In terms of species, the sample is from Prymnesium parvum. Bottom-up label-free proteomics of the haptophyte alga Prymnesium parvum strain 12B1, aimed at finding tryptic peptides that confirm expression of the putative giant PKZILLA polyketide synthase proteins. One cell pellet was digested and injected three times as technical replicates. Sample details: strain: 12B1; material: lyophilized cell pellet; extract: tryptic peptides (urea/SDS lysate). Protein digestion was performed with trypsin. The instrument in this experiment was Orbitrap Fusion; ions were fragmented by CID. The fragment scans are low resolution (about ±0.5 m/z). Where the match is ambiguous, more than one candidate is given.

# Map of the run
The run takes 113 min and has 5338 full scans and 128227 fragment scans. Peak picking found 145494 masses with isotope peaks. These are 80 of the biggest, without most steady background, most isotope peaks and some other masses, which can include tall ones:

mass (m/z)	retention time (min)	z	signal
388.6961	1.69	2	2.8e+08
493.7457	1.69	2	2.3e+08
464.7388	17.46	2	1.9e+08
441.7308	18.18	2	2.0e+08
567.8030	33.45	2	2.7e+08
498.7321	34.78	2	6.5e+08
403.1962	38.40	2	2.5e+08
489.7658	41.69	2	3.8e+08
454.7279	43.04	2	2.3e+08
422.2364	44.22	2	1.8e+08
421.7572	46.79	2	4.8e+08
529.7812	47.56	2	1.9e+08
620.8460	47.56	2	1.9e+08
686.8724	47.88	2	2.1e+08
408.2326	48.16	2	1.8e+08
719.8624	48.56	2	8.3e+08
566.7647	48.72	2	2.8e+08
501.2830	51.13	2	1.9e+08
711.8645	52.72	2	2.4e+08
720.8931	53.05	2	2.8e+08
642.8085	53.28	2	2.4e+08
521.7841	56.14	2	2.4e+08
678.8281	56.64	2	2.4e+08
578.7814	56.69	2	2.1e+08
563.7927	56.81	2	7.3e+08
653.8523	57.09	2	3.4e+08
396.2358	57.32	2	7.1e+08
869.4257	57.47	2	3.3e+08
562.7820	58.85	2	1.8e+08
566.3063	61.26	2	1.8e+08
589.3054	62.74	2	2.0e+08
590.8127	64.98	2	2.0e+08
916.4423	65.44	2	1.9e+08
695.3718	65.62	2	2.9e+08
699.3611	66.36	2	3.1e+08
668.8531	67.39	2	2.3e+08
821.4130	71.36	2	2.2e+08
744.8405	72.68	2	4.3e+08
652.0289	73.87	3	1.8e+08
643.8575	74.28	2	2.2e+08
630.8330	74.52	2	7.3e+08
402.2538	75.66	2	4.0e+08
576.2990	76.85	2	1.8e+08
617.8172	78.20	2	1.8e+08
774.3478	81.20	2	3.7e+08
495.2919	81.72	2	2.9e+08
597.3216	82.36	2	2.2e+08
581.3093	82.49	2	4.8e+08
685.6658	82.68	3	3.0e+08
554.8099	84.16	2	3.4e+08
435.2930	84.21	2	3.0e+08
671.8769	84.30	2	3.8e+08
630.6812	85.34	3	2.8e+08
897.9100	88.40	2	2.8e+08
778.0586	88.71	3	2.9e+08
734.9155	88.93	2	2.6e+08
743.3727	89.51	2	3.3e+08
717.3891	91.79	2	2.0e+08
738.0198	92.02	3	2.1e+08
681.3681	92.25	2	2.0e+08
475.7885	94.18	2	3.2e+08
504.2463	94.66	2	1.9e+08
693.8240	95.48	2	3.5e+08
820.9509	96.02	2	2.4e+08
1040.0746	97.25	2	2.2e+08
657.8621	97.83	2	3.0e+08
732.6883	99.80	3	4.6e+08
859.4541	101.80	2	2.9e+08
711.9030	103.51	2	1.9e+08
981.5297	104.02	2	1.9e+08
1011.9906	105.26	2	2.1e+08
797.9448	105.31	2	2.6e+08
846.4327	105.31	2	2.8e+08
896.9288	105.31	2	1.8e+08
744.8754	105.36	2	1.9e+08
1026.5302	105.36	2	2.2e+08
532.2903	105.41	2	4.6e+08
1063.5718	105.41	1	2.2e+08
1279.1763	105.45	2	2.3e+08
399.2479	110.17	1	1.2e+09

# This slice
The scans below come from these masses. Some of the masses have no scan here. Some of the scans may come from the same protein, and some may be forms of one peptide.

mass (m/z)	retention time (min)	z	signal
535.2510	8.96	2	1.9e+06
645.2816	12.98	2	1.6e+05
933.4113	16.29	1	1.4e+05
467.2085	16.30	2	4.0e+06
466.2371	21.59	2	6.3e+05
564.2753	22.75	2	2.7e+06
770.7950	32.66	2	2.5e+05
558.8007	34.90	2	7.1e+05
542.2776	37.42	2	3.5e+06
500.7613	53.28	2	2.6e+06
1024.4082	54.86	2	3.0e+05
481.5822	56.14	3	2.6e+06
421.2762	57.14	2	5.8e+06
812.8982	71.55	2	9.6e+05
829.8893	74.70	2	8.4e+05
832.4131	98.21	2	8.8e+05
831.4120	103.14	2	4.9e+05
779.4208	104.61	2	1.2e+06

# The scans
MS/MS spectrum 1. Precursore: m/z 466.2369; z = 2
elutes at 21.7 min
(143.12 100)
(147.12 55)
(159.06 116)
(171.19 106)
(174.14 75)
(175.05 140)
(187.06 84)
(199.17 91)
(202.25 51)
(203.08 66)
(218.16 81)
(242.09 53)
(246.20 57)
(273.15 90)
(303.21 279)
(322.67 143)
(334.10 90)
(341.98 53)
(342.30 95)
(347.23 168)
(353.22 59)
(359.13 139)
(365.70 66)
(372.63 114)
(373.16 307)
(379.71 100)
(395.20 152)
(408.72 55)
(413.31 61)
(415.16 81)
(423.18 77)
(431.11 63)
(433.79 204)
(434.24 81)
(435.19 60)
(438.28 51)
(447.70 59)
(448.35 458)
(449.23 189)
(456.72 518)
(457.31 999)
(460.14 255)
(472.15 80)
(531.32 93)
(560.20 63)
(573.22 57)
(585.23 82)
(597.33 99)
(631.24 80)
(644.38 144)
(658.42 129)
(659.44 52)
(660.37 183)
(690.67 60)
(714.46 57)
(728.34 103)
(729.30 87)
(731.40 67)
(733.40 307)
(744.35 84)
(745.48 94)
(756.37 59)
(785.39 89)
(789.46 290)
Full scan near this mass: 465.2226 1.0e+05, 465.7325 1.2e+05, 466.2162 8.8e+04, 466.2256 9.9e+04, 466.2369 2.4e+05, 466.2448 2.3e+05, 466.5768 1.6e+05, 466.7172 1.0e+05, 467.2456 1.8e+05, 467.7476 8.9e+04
Assigned peaks: b2 = 143.12, y1 = 147.12, y2 = 218.16, y3 = 347.23, a4 = 373.16, y7++ = 395.20, precursor-H2O++ = 457.31, b5 = 472.15, y5 = 531.32, b6 = 585.23, y6 = 660.37, b7 = 714.46, b8 = 785.39, y7 = 789.46
Rank 1: AAEEALEAK (confidence 99%)
Protein: WW domain-containing protein (AB1Y20_021507, A0AB34JIV3)

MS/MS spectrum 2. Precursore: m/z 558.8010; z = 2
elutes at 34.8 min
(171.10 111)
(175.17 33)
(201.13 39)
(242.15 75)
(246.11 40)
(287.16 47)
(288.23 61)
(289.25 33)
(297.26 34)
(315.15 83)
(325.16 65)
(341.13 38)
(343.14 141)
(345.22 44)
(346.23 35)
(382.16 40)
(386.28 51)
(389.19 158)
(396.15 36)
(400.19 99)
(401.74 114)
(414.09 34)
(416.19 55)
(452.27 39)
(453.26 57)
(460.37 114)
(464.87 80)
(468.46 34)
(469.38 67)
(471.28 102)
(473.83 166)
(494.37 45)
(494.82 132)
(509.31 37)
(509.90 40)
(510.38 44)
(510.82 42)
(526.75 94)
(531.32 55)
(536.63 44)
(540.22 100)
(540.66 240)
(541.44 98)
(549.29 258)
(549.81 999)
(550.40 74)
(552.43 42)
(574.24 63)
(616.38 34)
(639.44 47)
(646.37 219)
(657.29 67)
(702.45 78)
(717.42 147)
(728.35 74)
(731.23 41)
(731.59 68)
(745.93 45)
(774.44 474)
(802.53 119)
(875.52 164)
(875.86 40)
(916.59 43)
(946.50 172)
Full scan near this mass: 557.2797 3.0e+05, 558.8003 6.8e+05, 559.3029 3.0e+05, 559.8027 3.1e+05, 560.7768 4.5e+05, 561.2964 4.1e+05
Assigned peaks: b2 = 171.10, y1 = 175.17, b3 = 242.15, y2 = 288.23, b4-H2O = 325.16, b4 = 343.14, b5-H2O = 382.16, y3 = 389.19, b5 = 400.19, b6-H2O = 453.26, y4 = 460.37, b6 = 471.28, y10++ = 473.83, y11++ = 509.31, y5 = 531.32, precursor-H2O++ = 549.81, y6 = 646.37, b8 = 657.29, y7 = 717.42, b9 = 728.35, y8 = 774.44, y9 = 875.52, y10 = 946.50
Rank 1: VAATGADAATLR (confidence 99%)
Protein: WW domain-containing protein (AB1Y20_021507, A0AB34JIV3)

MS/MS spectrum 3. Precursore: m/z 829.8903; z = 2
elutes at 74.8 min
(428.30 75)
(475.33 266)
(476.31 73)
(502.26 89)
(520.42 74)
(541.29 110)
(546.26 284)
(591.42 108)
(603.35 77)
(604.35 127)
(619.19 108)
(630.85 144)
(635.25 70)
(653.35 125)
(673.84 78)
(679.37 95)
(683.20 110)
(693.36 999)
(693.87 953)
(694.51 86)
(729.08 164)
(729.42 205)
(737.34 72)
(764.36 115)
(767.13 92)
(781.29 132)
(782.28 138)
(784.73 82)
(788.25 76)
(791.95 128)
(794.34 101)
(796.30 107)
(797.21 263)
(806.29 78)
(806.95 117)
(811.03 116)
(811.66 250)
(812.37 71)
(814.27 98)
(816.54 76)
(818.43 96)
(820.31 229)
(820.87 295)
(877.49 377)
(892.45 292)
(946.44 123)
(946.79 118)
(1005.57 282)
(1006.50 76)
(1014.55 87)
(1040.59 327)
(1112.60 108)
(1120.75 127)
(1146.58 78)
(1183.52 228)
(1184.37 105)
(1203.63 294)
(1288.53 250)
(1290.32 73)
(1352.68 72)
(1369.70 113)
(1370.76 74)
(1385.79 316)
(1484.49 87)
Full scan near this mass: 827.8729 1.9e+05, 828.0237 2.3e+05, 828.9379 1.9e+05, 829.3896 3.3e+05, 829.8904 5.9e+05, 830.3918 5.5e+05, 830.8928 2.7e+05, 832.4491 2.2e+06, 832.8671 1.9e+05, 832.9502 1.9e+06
Assigned peaks: a5 = 428.30, a6 = 591.42, y5 = 604.35, b6 = 619.19, b7-H2O = 764.36, b7 = 782.28, y14++ = 794.34, y7 = 820.31, precursor-H2O++ = 820.87, y8 = 877.49, y9 = 1040.59, b11 = 1183.52, b11 isotope = 1184.37, y10 = 1203.63, b13 = 1385.79
Rank 1: AVADVYYGSEQAMVR (confidence 99%)
Protein: Clp R domain-containing protein (AB1Y20_013221, A0AB34IN11)

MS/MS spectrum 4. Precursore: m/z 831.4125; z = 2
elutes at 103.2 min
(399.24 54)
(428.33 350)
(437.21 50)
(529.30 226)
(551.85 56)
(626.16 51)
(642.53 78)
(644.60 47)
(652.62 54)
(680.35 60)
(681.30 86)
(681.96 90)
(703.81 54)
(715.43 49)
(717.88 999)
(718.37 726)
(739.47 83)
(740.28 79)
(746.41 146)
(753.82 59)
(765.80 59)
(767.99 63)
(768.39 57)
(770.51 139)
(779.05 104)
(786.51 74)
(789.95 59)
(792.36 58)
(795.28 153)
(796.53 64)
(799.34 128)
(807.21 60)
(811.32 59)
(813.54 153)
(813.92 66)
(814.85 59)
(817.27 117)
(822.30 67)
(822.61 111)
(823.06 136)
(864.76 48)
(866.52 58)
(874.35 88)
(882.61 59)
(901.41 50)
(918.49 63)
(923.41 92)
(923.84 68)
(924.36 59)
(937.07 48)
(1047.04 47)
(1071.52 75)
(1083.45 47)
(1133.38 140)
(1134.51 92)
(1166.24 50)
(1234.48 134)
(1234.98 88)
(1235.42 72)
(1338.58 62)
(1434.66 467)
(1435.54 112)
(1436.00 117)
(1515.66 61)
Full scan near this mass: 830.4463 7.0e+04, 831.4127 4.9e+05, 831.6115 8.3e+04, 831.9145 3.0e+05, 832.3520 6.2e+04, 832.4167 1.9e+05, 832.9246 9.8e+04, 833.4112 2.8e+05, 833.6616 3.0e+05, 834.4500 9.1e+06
Assigned peaks: no assignments
Rank 1: unknown

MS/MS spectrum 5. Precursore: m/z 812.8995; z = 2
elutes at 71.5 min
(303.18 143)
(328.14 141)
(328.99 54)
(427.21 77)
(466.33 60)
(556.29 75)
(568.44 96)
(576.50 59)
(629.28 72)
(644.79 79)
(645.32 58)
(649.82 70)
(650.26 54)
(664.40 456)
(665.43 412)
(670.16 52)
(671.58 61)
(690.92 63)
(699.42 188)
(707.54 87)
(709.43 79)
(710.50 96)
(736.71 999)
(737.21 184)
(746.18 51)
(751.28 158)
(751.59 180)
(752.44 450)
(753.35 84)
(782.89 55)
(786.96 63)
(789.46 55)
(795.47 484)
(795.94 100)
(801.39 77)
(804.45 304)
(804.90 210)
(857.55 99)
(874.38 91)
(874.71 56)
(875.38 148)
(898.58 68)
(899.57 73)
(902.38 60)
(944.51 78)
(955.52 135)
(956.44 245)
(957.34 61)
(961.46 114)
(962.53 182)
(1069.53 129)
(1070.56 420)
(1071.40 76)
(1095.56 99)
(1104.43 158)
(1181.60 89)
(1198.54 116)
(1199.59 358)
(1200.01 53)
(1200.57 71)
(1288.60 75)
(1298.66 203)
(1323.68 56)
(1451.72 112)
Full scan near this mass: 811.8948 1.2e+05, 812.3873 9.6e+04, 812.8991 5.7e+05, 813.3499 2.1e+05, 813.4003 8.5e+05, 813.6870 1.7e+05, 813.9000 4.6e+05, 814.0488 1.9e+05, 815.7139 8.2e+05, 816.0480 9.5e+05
Assigned peaks: y3 = 303.18, b3 = 328.14, b4 = 427.21, y4 = 466.33, b5 = 556.29, y6 = 664.40, b7-H2O = 709.43, y7 = 751.28, b8 = 874.38, y8 = 898.58, b9-NH3 = 944.51, y9 = 955.52, b9 = 961.46, y10 = 1069.53, y11-NH3 = 1181.60, y11 = 1198.54
Rank 1: EVVVENGFSPTYGAR (confidence 99%)
Protein: Clp R domain-containing protein (AB1Y20_013221, A0AB34IN11)

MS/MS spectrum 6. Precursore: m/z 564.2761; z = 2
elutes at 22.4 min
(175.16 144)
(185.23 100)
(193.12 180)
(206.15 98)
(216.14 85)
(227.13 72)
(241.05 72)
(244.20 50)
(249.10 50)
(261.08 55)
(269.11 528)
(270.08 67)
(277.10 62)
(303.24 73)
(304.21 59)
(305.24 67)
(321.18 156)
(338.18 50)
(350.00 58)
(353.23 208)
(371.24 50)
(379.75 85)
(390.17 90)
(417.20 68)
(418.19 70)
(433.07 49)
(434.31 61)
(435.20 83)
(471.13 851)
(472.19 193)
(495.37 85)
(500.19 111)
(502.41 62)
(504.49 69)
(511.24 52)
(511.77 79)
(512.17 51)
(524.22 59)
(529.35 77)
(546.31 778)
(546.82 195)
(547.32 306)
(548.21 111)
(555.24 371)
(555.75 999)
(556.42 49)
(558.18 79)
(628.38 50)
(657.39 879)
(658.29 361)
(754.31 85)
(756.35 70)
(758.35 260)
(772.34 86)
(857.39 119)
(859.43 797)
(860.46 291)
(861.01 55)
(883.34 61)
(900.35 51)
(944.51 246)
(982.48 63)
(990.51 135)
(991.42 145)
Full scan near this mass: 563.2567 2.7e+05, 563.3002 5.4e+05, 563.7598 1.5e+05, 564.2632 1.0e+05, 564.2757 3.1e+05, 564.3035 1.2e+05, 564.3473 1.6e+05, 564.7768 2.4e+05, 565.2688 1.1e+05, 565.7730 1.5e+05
Assigned peaks: a2 = 241.05, b2 = 269.11, b3-H2O = 338.18, b4 = 471.13, b4 isotope = 472.19, precursor-H2O++ = 555.75, y6 = 657.39, y6 isotope = 658.29, b7 = 754.31, y7 = 772.34, y8 = 859.43, y8 isotope = 860.46, y9 = 990.51
Rank 1: HMSDPSVQVK (confidence 99%)
Protein: Importin N-terminal domain-containing protein (AB1Y20_006928, A0AB34IZT8)

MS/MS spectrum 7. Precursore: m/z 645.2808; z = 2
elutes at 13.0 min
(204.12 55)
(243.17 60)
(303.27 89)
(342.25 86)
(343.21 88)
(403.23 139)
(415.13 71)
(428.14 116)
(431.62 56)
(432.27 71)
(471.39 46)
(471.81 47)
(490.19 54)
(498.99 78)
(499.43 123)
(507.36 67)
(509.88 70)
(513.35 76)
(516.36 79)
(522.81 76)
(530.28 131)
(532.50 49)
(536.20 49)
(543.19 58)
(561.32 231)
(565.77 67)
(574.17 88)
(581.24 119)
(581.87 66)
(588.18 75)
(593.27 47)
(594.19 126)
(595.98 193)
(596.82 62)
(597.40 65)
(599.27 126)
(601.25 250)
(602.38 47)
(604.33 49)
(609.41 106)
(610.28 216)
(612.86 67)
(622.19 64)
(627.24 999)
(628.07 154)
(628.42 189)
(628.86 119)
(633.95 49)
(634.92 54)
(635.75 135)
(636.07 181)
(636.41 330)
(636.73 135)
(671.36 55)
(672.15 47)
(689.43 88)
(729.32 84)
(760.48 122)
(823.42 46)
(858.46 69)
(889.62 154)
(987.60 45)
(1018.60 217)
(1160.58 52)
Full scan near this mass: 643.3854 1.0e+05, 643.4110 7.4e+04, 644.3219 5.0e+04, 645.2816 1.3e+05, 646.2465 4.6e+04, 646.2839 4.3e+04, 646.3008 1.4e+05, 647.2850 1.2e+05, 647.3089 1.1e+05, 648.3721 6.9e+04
Assigned peaks: y2 = 303.27, y3 = 432.27, y8++ = 509.88, b5 = 530.28, y4 = 561.32, b6 = 601.25, b6 isotope = 602.38, precursor-H2O++ = 636.41, y5-H2O = 671.36, y5 = 689.43, b7 = 729.32, y6 = 760.48, b8 = 858.46, y7 = 889.62, b9 = 987.60, y8 = 1018.60
Rank 1: AAEEEAQEEQR (confidence 99%)
Protein: WW domain-containing protein (AB1Y20_021507, A0AB34JIV3)

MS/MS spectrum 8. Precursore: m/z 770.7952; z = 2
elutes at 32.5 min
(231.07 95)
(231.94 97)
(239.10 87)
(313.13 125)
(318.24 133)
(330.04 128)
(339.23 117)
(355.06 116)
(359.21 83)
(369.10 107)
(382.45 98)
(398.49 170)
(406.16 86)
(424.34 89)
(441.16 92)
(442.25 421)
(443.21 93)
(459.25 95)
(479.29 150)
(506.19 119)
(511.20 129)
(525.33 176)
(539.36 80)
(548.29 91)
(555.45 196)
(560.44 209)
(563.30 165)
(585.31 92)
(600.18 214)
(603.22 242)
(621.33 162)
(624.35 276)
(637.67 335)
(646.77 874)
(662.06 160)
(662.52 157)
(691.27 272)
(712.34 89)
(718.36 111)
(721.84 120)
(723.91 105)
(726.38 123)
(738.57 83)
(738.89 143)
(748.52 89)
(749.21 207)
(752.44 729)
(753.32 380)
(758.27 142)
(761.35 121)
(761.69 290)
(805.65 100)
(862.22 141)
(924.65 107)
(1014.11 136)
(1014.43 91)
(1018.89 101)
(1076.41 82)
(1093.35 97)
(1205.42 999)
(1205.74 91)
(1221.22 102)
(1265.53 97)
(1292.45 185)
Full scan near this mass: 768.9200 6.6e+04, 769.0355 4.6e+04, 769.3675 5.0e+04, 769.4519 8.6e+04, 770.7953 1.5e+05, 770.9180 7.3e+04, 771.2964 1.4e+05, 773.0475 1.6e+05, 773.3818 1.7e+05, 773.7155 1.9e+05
Assigned peaks: b2-H2O = 231.07, b3-H2O = 318.24, b5 = 548.29, y5 = 563.30, y11++ = 603.22, y12-H2O++ = 637.67, y12++ = 646.77, y7 = 749.21, precursor-H2O++ = 761.69, b10 = 1093.35, y11 = 1205.42, b12 = 1265.53, y12 = 1292.45
Rank 1: FTSPDDEGEDGDEK (confidence 99%)
Protein: Uncharacterized protein (AB1Y20_009914, A0AB34K277)

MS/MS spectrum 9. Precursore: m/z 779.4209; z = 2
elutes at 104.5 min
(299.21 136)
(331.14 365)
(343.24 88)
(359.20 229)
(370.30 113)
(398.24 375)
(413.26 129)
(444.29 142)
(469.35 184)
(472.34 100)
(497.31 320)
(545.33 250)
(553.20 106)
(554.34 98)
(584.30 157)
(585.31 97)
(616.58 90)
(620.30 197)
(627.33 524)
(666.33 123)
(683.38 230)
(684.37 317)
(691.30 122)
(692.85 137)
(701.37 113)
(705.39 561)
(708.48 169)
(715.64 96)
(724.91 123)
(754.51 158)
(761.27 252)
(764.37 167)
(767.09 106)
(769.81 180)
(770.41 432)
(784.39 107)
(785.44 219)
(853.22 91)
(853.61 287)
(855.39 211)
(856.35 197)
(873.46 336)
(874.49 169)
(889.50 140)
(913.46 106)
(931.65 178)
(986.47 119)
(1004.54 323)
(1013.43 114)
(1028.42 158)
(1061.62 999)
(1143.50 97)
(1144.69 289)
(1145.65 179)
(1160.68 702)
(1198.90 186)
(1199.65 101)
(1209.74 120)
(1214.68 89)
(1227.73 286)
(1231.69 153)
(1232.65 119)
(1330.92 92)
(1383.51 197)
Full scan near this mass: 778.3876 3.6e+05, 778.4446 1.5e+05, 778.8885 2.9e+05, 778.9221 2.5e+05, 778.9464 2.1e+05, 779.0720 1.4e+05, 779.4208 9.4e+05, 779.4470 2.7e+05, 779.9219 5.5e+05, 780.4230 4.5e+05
Assigned peaks: b4 = 299.21, y3 = 331.14, a5 = 370.30, b5 = 398.24, y4 = 444.29, a6 = 469.35, b6 = 497.31, y5 = 545.33, y6 = 705.39, y14++ = 708.48, b9-H2O = 764.37, precursor-H2O++ = 770.41, b10 = 853.61, y8 = 889.50, y9 = 1004.54, b11 = 1013.43, y10 = 1061.62, y11 = 1160.68, b13-H2O = 1209.74, b13 = 1227.73
Rank 1: AAVGVVGDLAC[Carbamidomethyl]TLGVR (confidence 99%)
Protein: Importin N-terminal domain-containing protein (AB1Y20_006928, A0AB34IZT8)

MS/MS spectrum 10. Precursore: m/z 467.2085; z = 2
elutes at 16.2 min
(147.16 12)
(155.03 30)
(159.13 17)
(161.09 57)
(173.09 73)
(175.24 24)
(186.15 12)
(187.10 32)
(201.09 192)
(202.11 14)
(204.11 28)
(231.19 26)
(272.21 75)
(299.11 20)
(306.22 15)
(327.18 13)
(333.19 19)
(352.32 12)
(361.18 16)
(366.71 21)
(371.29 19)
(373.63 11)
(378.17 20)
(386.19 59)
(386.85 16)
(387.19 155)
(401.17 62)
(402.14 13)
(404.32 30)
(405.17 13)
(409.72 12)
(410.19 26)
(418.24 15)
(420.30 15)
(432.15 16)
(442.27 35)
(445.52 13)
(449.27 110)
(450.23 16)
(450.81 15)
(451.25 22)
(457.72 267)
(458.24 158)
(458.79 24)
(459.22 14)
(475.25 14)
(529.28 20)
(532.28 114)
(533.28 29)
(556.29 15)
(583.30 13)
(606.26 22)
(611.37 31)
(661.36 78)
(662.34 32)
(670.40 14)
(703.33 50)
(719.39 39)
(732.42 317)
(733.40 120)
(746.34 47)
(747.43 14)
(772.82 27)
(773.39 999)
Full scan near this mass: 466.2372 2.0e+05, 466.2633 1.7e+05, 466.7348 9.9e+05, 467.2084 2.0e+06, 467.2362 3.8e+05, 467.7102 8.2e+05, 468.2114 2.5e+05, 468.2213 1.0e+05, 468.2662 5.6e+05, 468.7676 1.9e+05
Assigned peaks: a2 = 173.09, b2 = 201.09, b3 = 272.21, y3-H2O = 386.19, y3-NH3 = 387.19, b4 = 401.17, b4 isotope = 402.14, y3 = 404.32, precursor-H2O++ = 457.72, y6 = 733.40
Rank 1: EAAEEEQK (confidence 95%)
Protein: J domain-containing protein (AB1Y20_010404, A0AB34IR00)

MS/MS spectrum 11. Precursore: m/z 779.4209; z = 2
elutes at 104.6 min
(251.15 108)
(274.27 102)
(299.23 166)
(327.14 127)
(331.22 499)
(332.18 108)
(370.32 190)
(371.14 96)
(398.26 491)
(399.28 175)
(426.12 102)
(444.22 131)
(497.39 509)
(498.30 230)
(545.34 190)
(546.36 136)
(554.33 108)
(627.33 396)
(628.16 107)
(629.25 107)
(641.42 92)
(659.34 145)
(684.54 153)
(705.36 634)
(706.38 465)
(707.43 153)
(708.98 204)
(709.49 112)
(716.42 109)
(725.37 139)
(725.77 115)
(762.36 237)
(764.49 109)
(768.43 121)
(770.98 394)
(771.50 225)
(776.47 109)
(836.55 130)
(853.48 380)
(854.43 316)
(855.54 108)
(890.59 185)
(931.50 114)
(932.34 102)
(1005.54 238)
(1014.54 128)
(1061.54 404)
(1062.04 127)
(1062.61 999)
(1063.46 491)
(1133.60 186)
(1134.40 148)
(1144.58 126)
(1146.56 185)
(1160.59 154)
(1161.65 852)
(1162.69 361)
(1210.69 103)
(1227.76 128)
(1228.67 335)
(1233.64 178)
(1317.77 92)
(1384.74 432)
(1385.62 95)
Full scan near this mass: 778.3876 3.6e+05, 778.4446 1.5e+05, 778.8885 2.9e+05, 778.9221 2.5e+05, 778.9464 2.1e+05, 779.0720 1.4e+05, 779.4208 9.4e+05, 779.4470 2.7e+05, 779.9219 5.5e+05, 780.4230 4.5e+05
The same precursor as scan 9 and at about the same time. The peaks in common include scan 9's b10, b13, y3, y4, y5, y6, y10 and y11.
Assigned peaks: y2 = 274.27, b4 = 299.23, y3 = 331.22, a5 = 370.32, b5 = 398.26, b5 isotope = 399.28, y4 = 444.22, b6 = 497.39, b6 isotope = 498.30, y5 = 545.34, b7 = 554.33, a8 = 641.42, y6 = 705.36, b9-H2O = 764.49, y7 = 776.47, b10 = 853.48, y10 = 1061.54, y11 = 1160.59, b13 = 1227.76
Rank 1: AAVGVVGDLAC[Carbamidomethyl]TLGVR (confidence 99%)
Protein: Importin N-terminal domain-containing protein (AB1Y20_006928, A0AB34IZT8)

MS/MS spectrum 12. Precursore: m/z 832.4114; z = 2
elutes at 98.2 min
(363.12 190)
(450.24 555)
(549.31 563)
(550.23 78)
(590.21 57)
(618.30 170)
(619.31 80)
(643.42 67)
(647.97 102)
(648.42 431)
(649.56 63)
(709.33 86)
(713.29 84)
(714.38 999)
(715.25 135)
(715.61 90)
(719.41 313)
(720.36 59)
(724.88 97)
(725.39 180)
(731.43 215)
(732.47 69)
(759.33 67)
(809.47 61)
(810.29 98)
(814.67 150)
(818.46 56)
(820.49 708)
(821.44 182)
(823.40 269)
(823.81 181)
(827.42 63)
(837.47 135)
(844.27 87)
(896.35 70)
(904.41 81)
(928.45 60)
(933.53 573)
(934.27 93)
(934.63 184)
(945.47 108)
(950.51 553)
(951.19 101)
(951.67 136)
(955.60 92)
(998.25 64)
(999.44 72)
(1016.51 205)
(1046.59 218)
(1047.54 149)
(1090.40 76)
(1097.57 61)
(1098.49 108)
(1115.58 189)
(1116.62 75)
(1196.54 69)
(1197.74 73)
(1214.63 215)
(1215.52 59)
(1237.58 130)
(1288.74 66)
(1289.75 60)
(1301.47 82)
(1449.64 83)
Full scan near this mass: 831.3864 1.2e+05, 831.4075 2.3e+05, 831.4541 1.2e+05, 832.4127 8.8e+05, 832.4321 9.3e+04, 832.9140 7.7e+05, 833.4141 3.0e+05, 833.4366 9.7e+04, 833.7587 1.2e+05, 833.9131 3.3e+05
Assigned peaks: y3 = 363.12, y4 = 450.24, y5 = 549.31, y5 isotope = 550.23, a5 = 590.21, b5 = 618.30, b5 isotope = 619.31, y6 = 648.42, y6 isotope = 649.56, b6-H2O = 713.29, b6-NH3 = 714.38, b6-NH3 isotope = 715.25, y7 = 719.41, y7 isotope = 720.36, y13++ = 724.88, b6 = 731.43, b6 isotope = 732.47, y8 = 820.49, y8 isotope = 821.44, precursor-H2O++ = 823.40, b7-NH3 = 827.42, b8-NH3 = 928.45, y9 = 933.53, b8 = 945.47, b9-NH3 = 999.44, b9 = 1016.51, y10 = 1046.59, y10 isotope = 1047.54, b10-H2O = 1097.57, b10-NH3 = 1098.49, b10 = 1115.58, b10 isotope = 1116.62, b11-H2O = 1196.54, b11-NH3 = 1197.74, b11 = 1214.63, b11 isotope = 1215.52, y12 = 1288.74, y12 isotope = 1289.75
Rank 1: SQC[Carbamidomethyl]NQILTAVVSGMR (confidence 99%)
Protein: Importin N-terminal domain-containing protein (AB1Y20_006928, A0AB34IZT8)

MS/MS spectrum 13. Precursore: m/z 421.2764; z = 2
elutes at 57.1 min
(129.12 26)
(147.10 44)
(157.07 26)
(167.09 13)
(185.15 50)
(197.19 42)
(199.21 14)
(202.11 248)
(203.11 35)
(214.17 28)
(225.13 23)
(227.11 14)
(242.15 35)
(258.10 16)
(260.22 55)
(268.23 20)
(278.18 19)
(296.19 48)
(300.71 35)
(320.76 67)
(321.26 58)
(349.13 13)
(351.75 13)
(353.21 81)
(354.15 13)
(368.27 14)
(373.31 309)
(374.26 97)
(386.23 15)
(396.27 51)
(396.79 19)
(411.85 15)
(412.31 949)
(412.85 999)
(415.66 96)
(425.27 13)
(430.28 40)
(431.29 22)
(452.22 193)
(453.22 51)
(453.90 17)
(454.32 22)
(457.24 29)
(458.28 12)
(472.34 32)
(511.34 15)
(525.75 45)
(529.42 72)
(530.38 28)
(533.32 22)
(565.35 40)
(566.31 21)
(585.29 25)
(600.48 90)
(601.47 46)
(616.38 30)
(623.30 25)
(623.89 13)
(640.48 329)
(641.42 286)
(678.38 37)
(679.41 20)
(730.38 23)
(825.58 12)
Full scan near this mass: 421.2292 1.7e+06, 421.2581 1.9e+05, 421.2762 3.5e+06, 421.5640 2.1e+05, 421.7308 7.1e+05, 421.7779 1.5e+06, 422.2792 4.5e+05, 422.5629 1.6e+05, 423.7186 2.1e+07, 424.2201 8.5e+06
Assigned peaks: y1-H2O = 129.12, y1 = 147.10, a2 = 214.17, b2-NH3 = 225.13, b2 = 242.15, y2 = 260.22, b3-NH3 = 296.19, y6++ = 300.71, b4-NH3 = 353.21, b4-NH3 isotope = 354.15, y3 = 373.31, y3 isotope = 374.26, precursor-H2O++ = 412.31, b5-NH3 = 452.22, b5-NH3 isotope = 453.22, y4 = 472.34, y5 = 529.42, y5 isotope = 530.38, b6-NH3 = 565.35, y6 = 600.48, y6 isotope = 601.47, b7-NH3 = 678.38, b7-NH3 isotope = 679.41
Rank 1: QLAGVILK (confidence 95%)
Protein: Importin N-terminal domain-containing protein (AB1Y20_006928, A0AB34IZT8)

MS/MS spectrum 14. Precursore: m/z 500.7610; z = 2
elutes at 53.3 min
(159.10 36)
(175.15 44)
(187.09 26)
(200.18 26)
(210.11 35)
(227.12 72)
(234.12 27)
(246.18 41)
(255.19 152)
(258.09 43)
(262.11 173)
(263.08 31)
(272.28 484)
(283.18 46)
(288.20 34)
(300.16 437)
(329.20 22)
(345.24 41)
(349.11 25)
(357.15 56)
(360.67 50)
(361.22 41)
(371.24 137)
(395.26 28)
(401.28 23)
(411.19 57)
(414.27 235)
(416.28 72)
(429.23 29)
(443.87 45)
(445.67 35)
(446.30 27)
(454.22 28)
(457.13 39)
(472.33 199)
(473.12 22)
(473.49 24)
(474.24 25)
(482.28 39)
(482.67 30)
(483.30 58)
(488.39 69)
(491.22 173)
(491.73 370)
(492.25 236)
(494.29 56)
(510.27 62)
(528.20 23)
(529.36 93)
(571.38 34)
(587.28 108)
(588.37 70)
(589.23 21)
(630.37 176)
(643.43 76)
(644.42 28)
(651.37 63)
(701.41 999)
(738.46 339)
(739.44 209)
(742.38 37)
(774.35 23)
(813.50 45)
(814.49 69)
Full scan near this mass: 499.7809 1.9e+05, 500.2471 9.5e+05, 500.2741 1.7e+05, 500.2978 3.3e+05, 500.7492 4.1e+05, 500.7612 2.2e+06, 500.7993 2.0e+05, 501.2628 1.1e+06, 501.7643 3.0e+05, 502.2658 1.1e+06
Assigned peaks: y1 = 175.15, y2 = 246.18, a2 = 272.28, b2 = 300.16, b3 = 371.24, y4 = 414.27, b4-H2O = 454.22, b4 = 472.33, precursor-H2O++ = 491.73, y5 = 529.36, b5 = 587.28, y6 = 630.37, y7 = 701.41, y8 = 814.49
Rank 1: WLATDPAAR (confidence 99%)
Protein: Importin N-terminal domain-containing protein (AB1Y20_006928, A0AB34IZT8)

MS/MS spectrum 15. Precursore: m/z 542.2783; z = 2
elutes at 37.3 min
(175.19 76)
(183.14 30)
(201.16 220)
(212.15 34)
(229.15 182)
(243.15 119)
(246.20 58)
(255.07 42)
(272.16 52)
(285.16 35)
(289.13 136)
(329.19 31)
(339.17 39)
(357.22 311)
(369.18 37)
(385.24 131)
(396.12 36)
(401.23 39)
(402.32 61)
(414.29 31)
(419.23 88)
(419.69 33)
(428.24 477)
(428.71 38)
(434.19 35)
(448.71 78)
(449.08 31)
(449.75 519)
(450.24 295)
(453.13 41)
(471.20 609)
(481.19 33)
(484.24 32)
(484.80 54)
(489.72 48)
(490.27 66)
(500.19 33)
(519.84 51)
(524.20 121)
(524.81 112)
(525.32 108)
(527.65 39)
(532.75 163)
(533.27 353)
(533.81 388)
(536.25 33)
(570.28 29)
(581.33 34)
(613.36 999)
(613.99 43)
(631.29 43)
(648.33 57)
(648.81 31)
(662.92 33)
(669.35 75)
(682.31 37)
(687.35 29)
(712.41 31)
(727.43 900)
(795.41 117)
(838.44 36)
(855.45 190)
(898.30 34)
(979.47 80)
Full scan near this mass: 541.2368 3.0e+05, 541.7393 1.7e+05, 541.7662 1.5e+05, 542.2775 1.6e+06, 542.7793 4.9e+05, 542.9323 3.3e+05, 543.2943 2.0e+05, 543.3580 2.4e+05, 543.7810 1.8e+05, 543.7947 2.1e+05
Assigned peaks: y1 = 175.19, a2 = 201.16, b2 = 229.15, y2-NH3 = 272.16, y2 = 289.13, a3 = 329.19, b3-H2O = 339.17, b3 = 357.22, y3-NH3 = 385.24, y3 = 402.32, y7++ = 428.24, b4-H2O = 453.13, b4 = 471.20, y8++ = 484.80, precursor-H2O++ = 533.27, y5 = 613.36, b6 = 682.31, y6 = 727.43, b7 = 795.41, y7-NH3 = 838.44, y7 = 855.45
Rank 1: DLQNPNLNR (confidence 99%)
Protein: Importin N-terminal domain-containing protein (AB1Y20_006928, A0AB34IZT8)

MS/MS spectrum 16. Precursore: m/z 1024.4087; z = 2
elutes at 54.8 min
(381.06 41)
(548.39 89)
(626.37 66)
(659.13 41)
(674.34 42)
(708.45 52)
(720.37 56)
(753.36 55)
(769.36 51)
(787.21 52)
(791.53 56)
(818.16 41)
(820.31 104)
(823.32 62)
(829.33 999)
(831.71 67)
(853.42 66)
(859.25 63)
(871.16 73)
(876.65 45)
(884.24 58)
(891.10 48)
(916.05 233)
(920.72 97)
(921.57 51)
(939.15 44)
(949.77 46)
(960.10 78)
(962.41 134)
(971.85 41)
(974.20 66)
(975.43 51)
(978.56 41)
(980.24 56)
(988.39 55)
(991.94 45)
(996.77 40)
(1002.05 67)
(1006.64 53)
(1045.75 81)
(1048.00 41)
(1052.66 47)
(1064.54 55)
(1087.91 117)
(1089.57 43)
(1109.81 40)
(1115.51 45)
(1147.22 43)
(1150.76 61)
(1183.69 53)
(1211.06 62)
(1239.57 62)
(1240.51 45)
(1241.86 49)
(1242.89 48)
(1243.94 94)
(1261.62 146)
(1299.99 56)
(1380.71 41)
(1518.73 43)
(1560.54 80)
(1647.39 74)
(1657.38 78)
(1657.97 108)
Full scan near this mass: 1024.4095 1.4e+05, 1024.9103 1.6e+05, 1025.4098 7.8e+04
Assigned peaks: y5 = 659.13, y14-H2O++ = 820.31, y14++ = 829.33, y8 = 1045.75, y10 or b12 = 1261.62, b14 = 1518.73, y13 = 1560.54, y14 = 1657.97
Rank 1: AGMMPPSDSEEEQEEEPR (confidence 99%)
Protein: Uncharacterized protein (AB1Y20_009914, A0AB34K277)

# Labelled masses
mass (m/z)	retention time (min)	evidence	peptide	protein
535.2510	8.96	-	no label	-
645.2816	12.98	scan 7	AAEEEAQEEQR	WW domain-containing protein (A0AB34JIV3)
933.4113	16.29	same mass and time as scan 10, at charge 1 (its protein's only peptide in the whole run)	EAAEEEQK	J domain-containing protein (A0AB34IR00) (rests on one peptide)
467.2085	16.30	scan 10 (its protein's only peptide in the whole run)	EAAEEEQK	J domain-containing protein (A0AB34IR00) (rests on one peptide)
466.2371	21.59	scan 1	AAEEALEAK	WW domain-containing protein (A0AB34JIV3)
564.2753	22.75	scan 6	HMSDPSVQVK	Importin N-terminal domain-containing protein (A0AB34IZT8)
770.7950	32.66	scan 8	FTSPDDEGEDGDEK	Uncharacterized protein (A0AB34K277)
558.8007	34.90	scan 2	VAATGADAATLR	WW domain-containing protein (A0AB34JIV3)
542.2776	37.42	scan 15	DLQNPNLNR	Importin N-terminal domain-containing protein (A0AB34IZT8)
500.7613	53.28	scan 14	WLATDPAAR	Importin N-terminal domain-containing protein (A0AB34IZT8)
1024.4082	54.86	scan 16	AGMMPPSDSEEEQEEEPR	Uncharacterized protein (A0AB34K277)
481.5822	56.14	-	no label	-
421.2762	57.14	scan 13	QLAGVILK	Importin N-terminal domain-containing protein (A0AB34IZT8)
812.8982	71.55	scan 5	EVVVENGFSPTYGAR	Clp R domain-containing protein (A0AB34IN11)
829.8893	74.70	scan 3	AVADVYYGSEQAMVR	Clp R domain-containing protein (A0AB34IN11)
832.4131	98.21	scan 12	SQC[Carbamidomethyl]NQILTAVVSGMR	Importin N-terminal domain-containing protein (A0AB34IZT8)
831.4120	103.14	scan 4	no label	-
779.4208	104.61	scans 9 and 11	AAVGVVGDLAC[Carbamidomethyl]TLGVR	Importin N-terminal domain-containing protein (A0AB34IZT8)

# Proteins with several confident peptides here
- Scans 1, 2 and 7: 3 peptides of WW domain-containing protein (AB1Y20_021507, A0AB34JIV3). These scans cover residues 454-464, 810-818 and 821-832 of its 1065 residues.
- Scans 3 and 5: 2 peptides of Clp R domain-containing protein (AB1Y20_013221, A0AB34IN11). These scans cover residues 564-578 and 759-773 of its 861 residues.
- Scans 6, 9, 11, 12, 13, 14 and 15: 6 peptides of Importin N-terminal domain-containing protein (AB1Y20_006928, A0AB34IZT8). These scans cover residues 55-62, 80-88, 168-182, 421-430, 703-711 and 819-834 of its 876 residues.
- Scans 8 and 16: 2 peptides of Uncharacterized protein (AB1Y20_009914, A0AB34K277). These scans cover residues 13-26 and 68-85 of its 165 residues.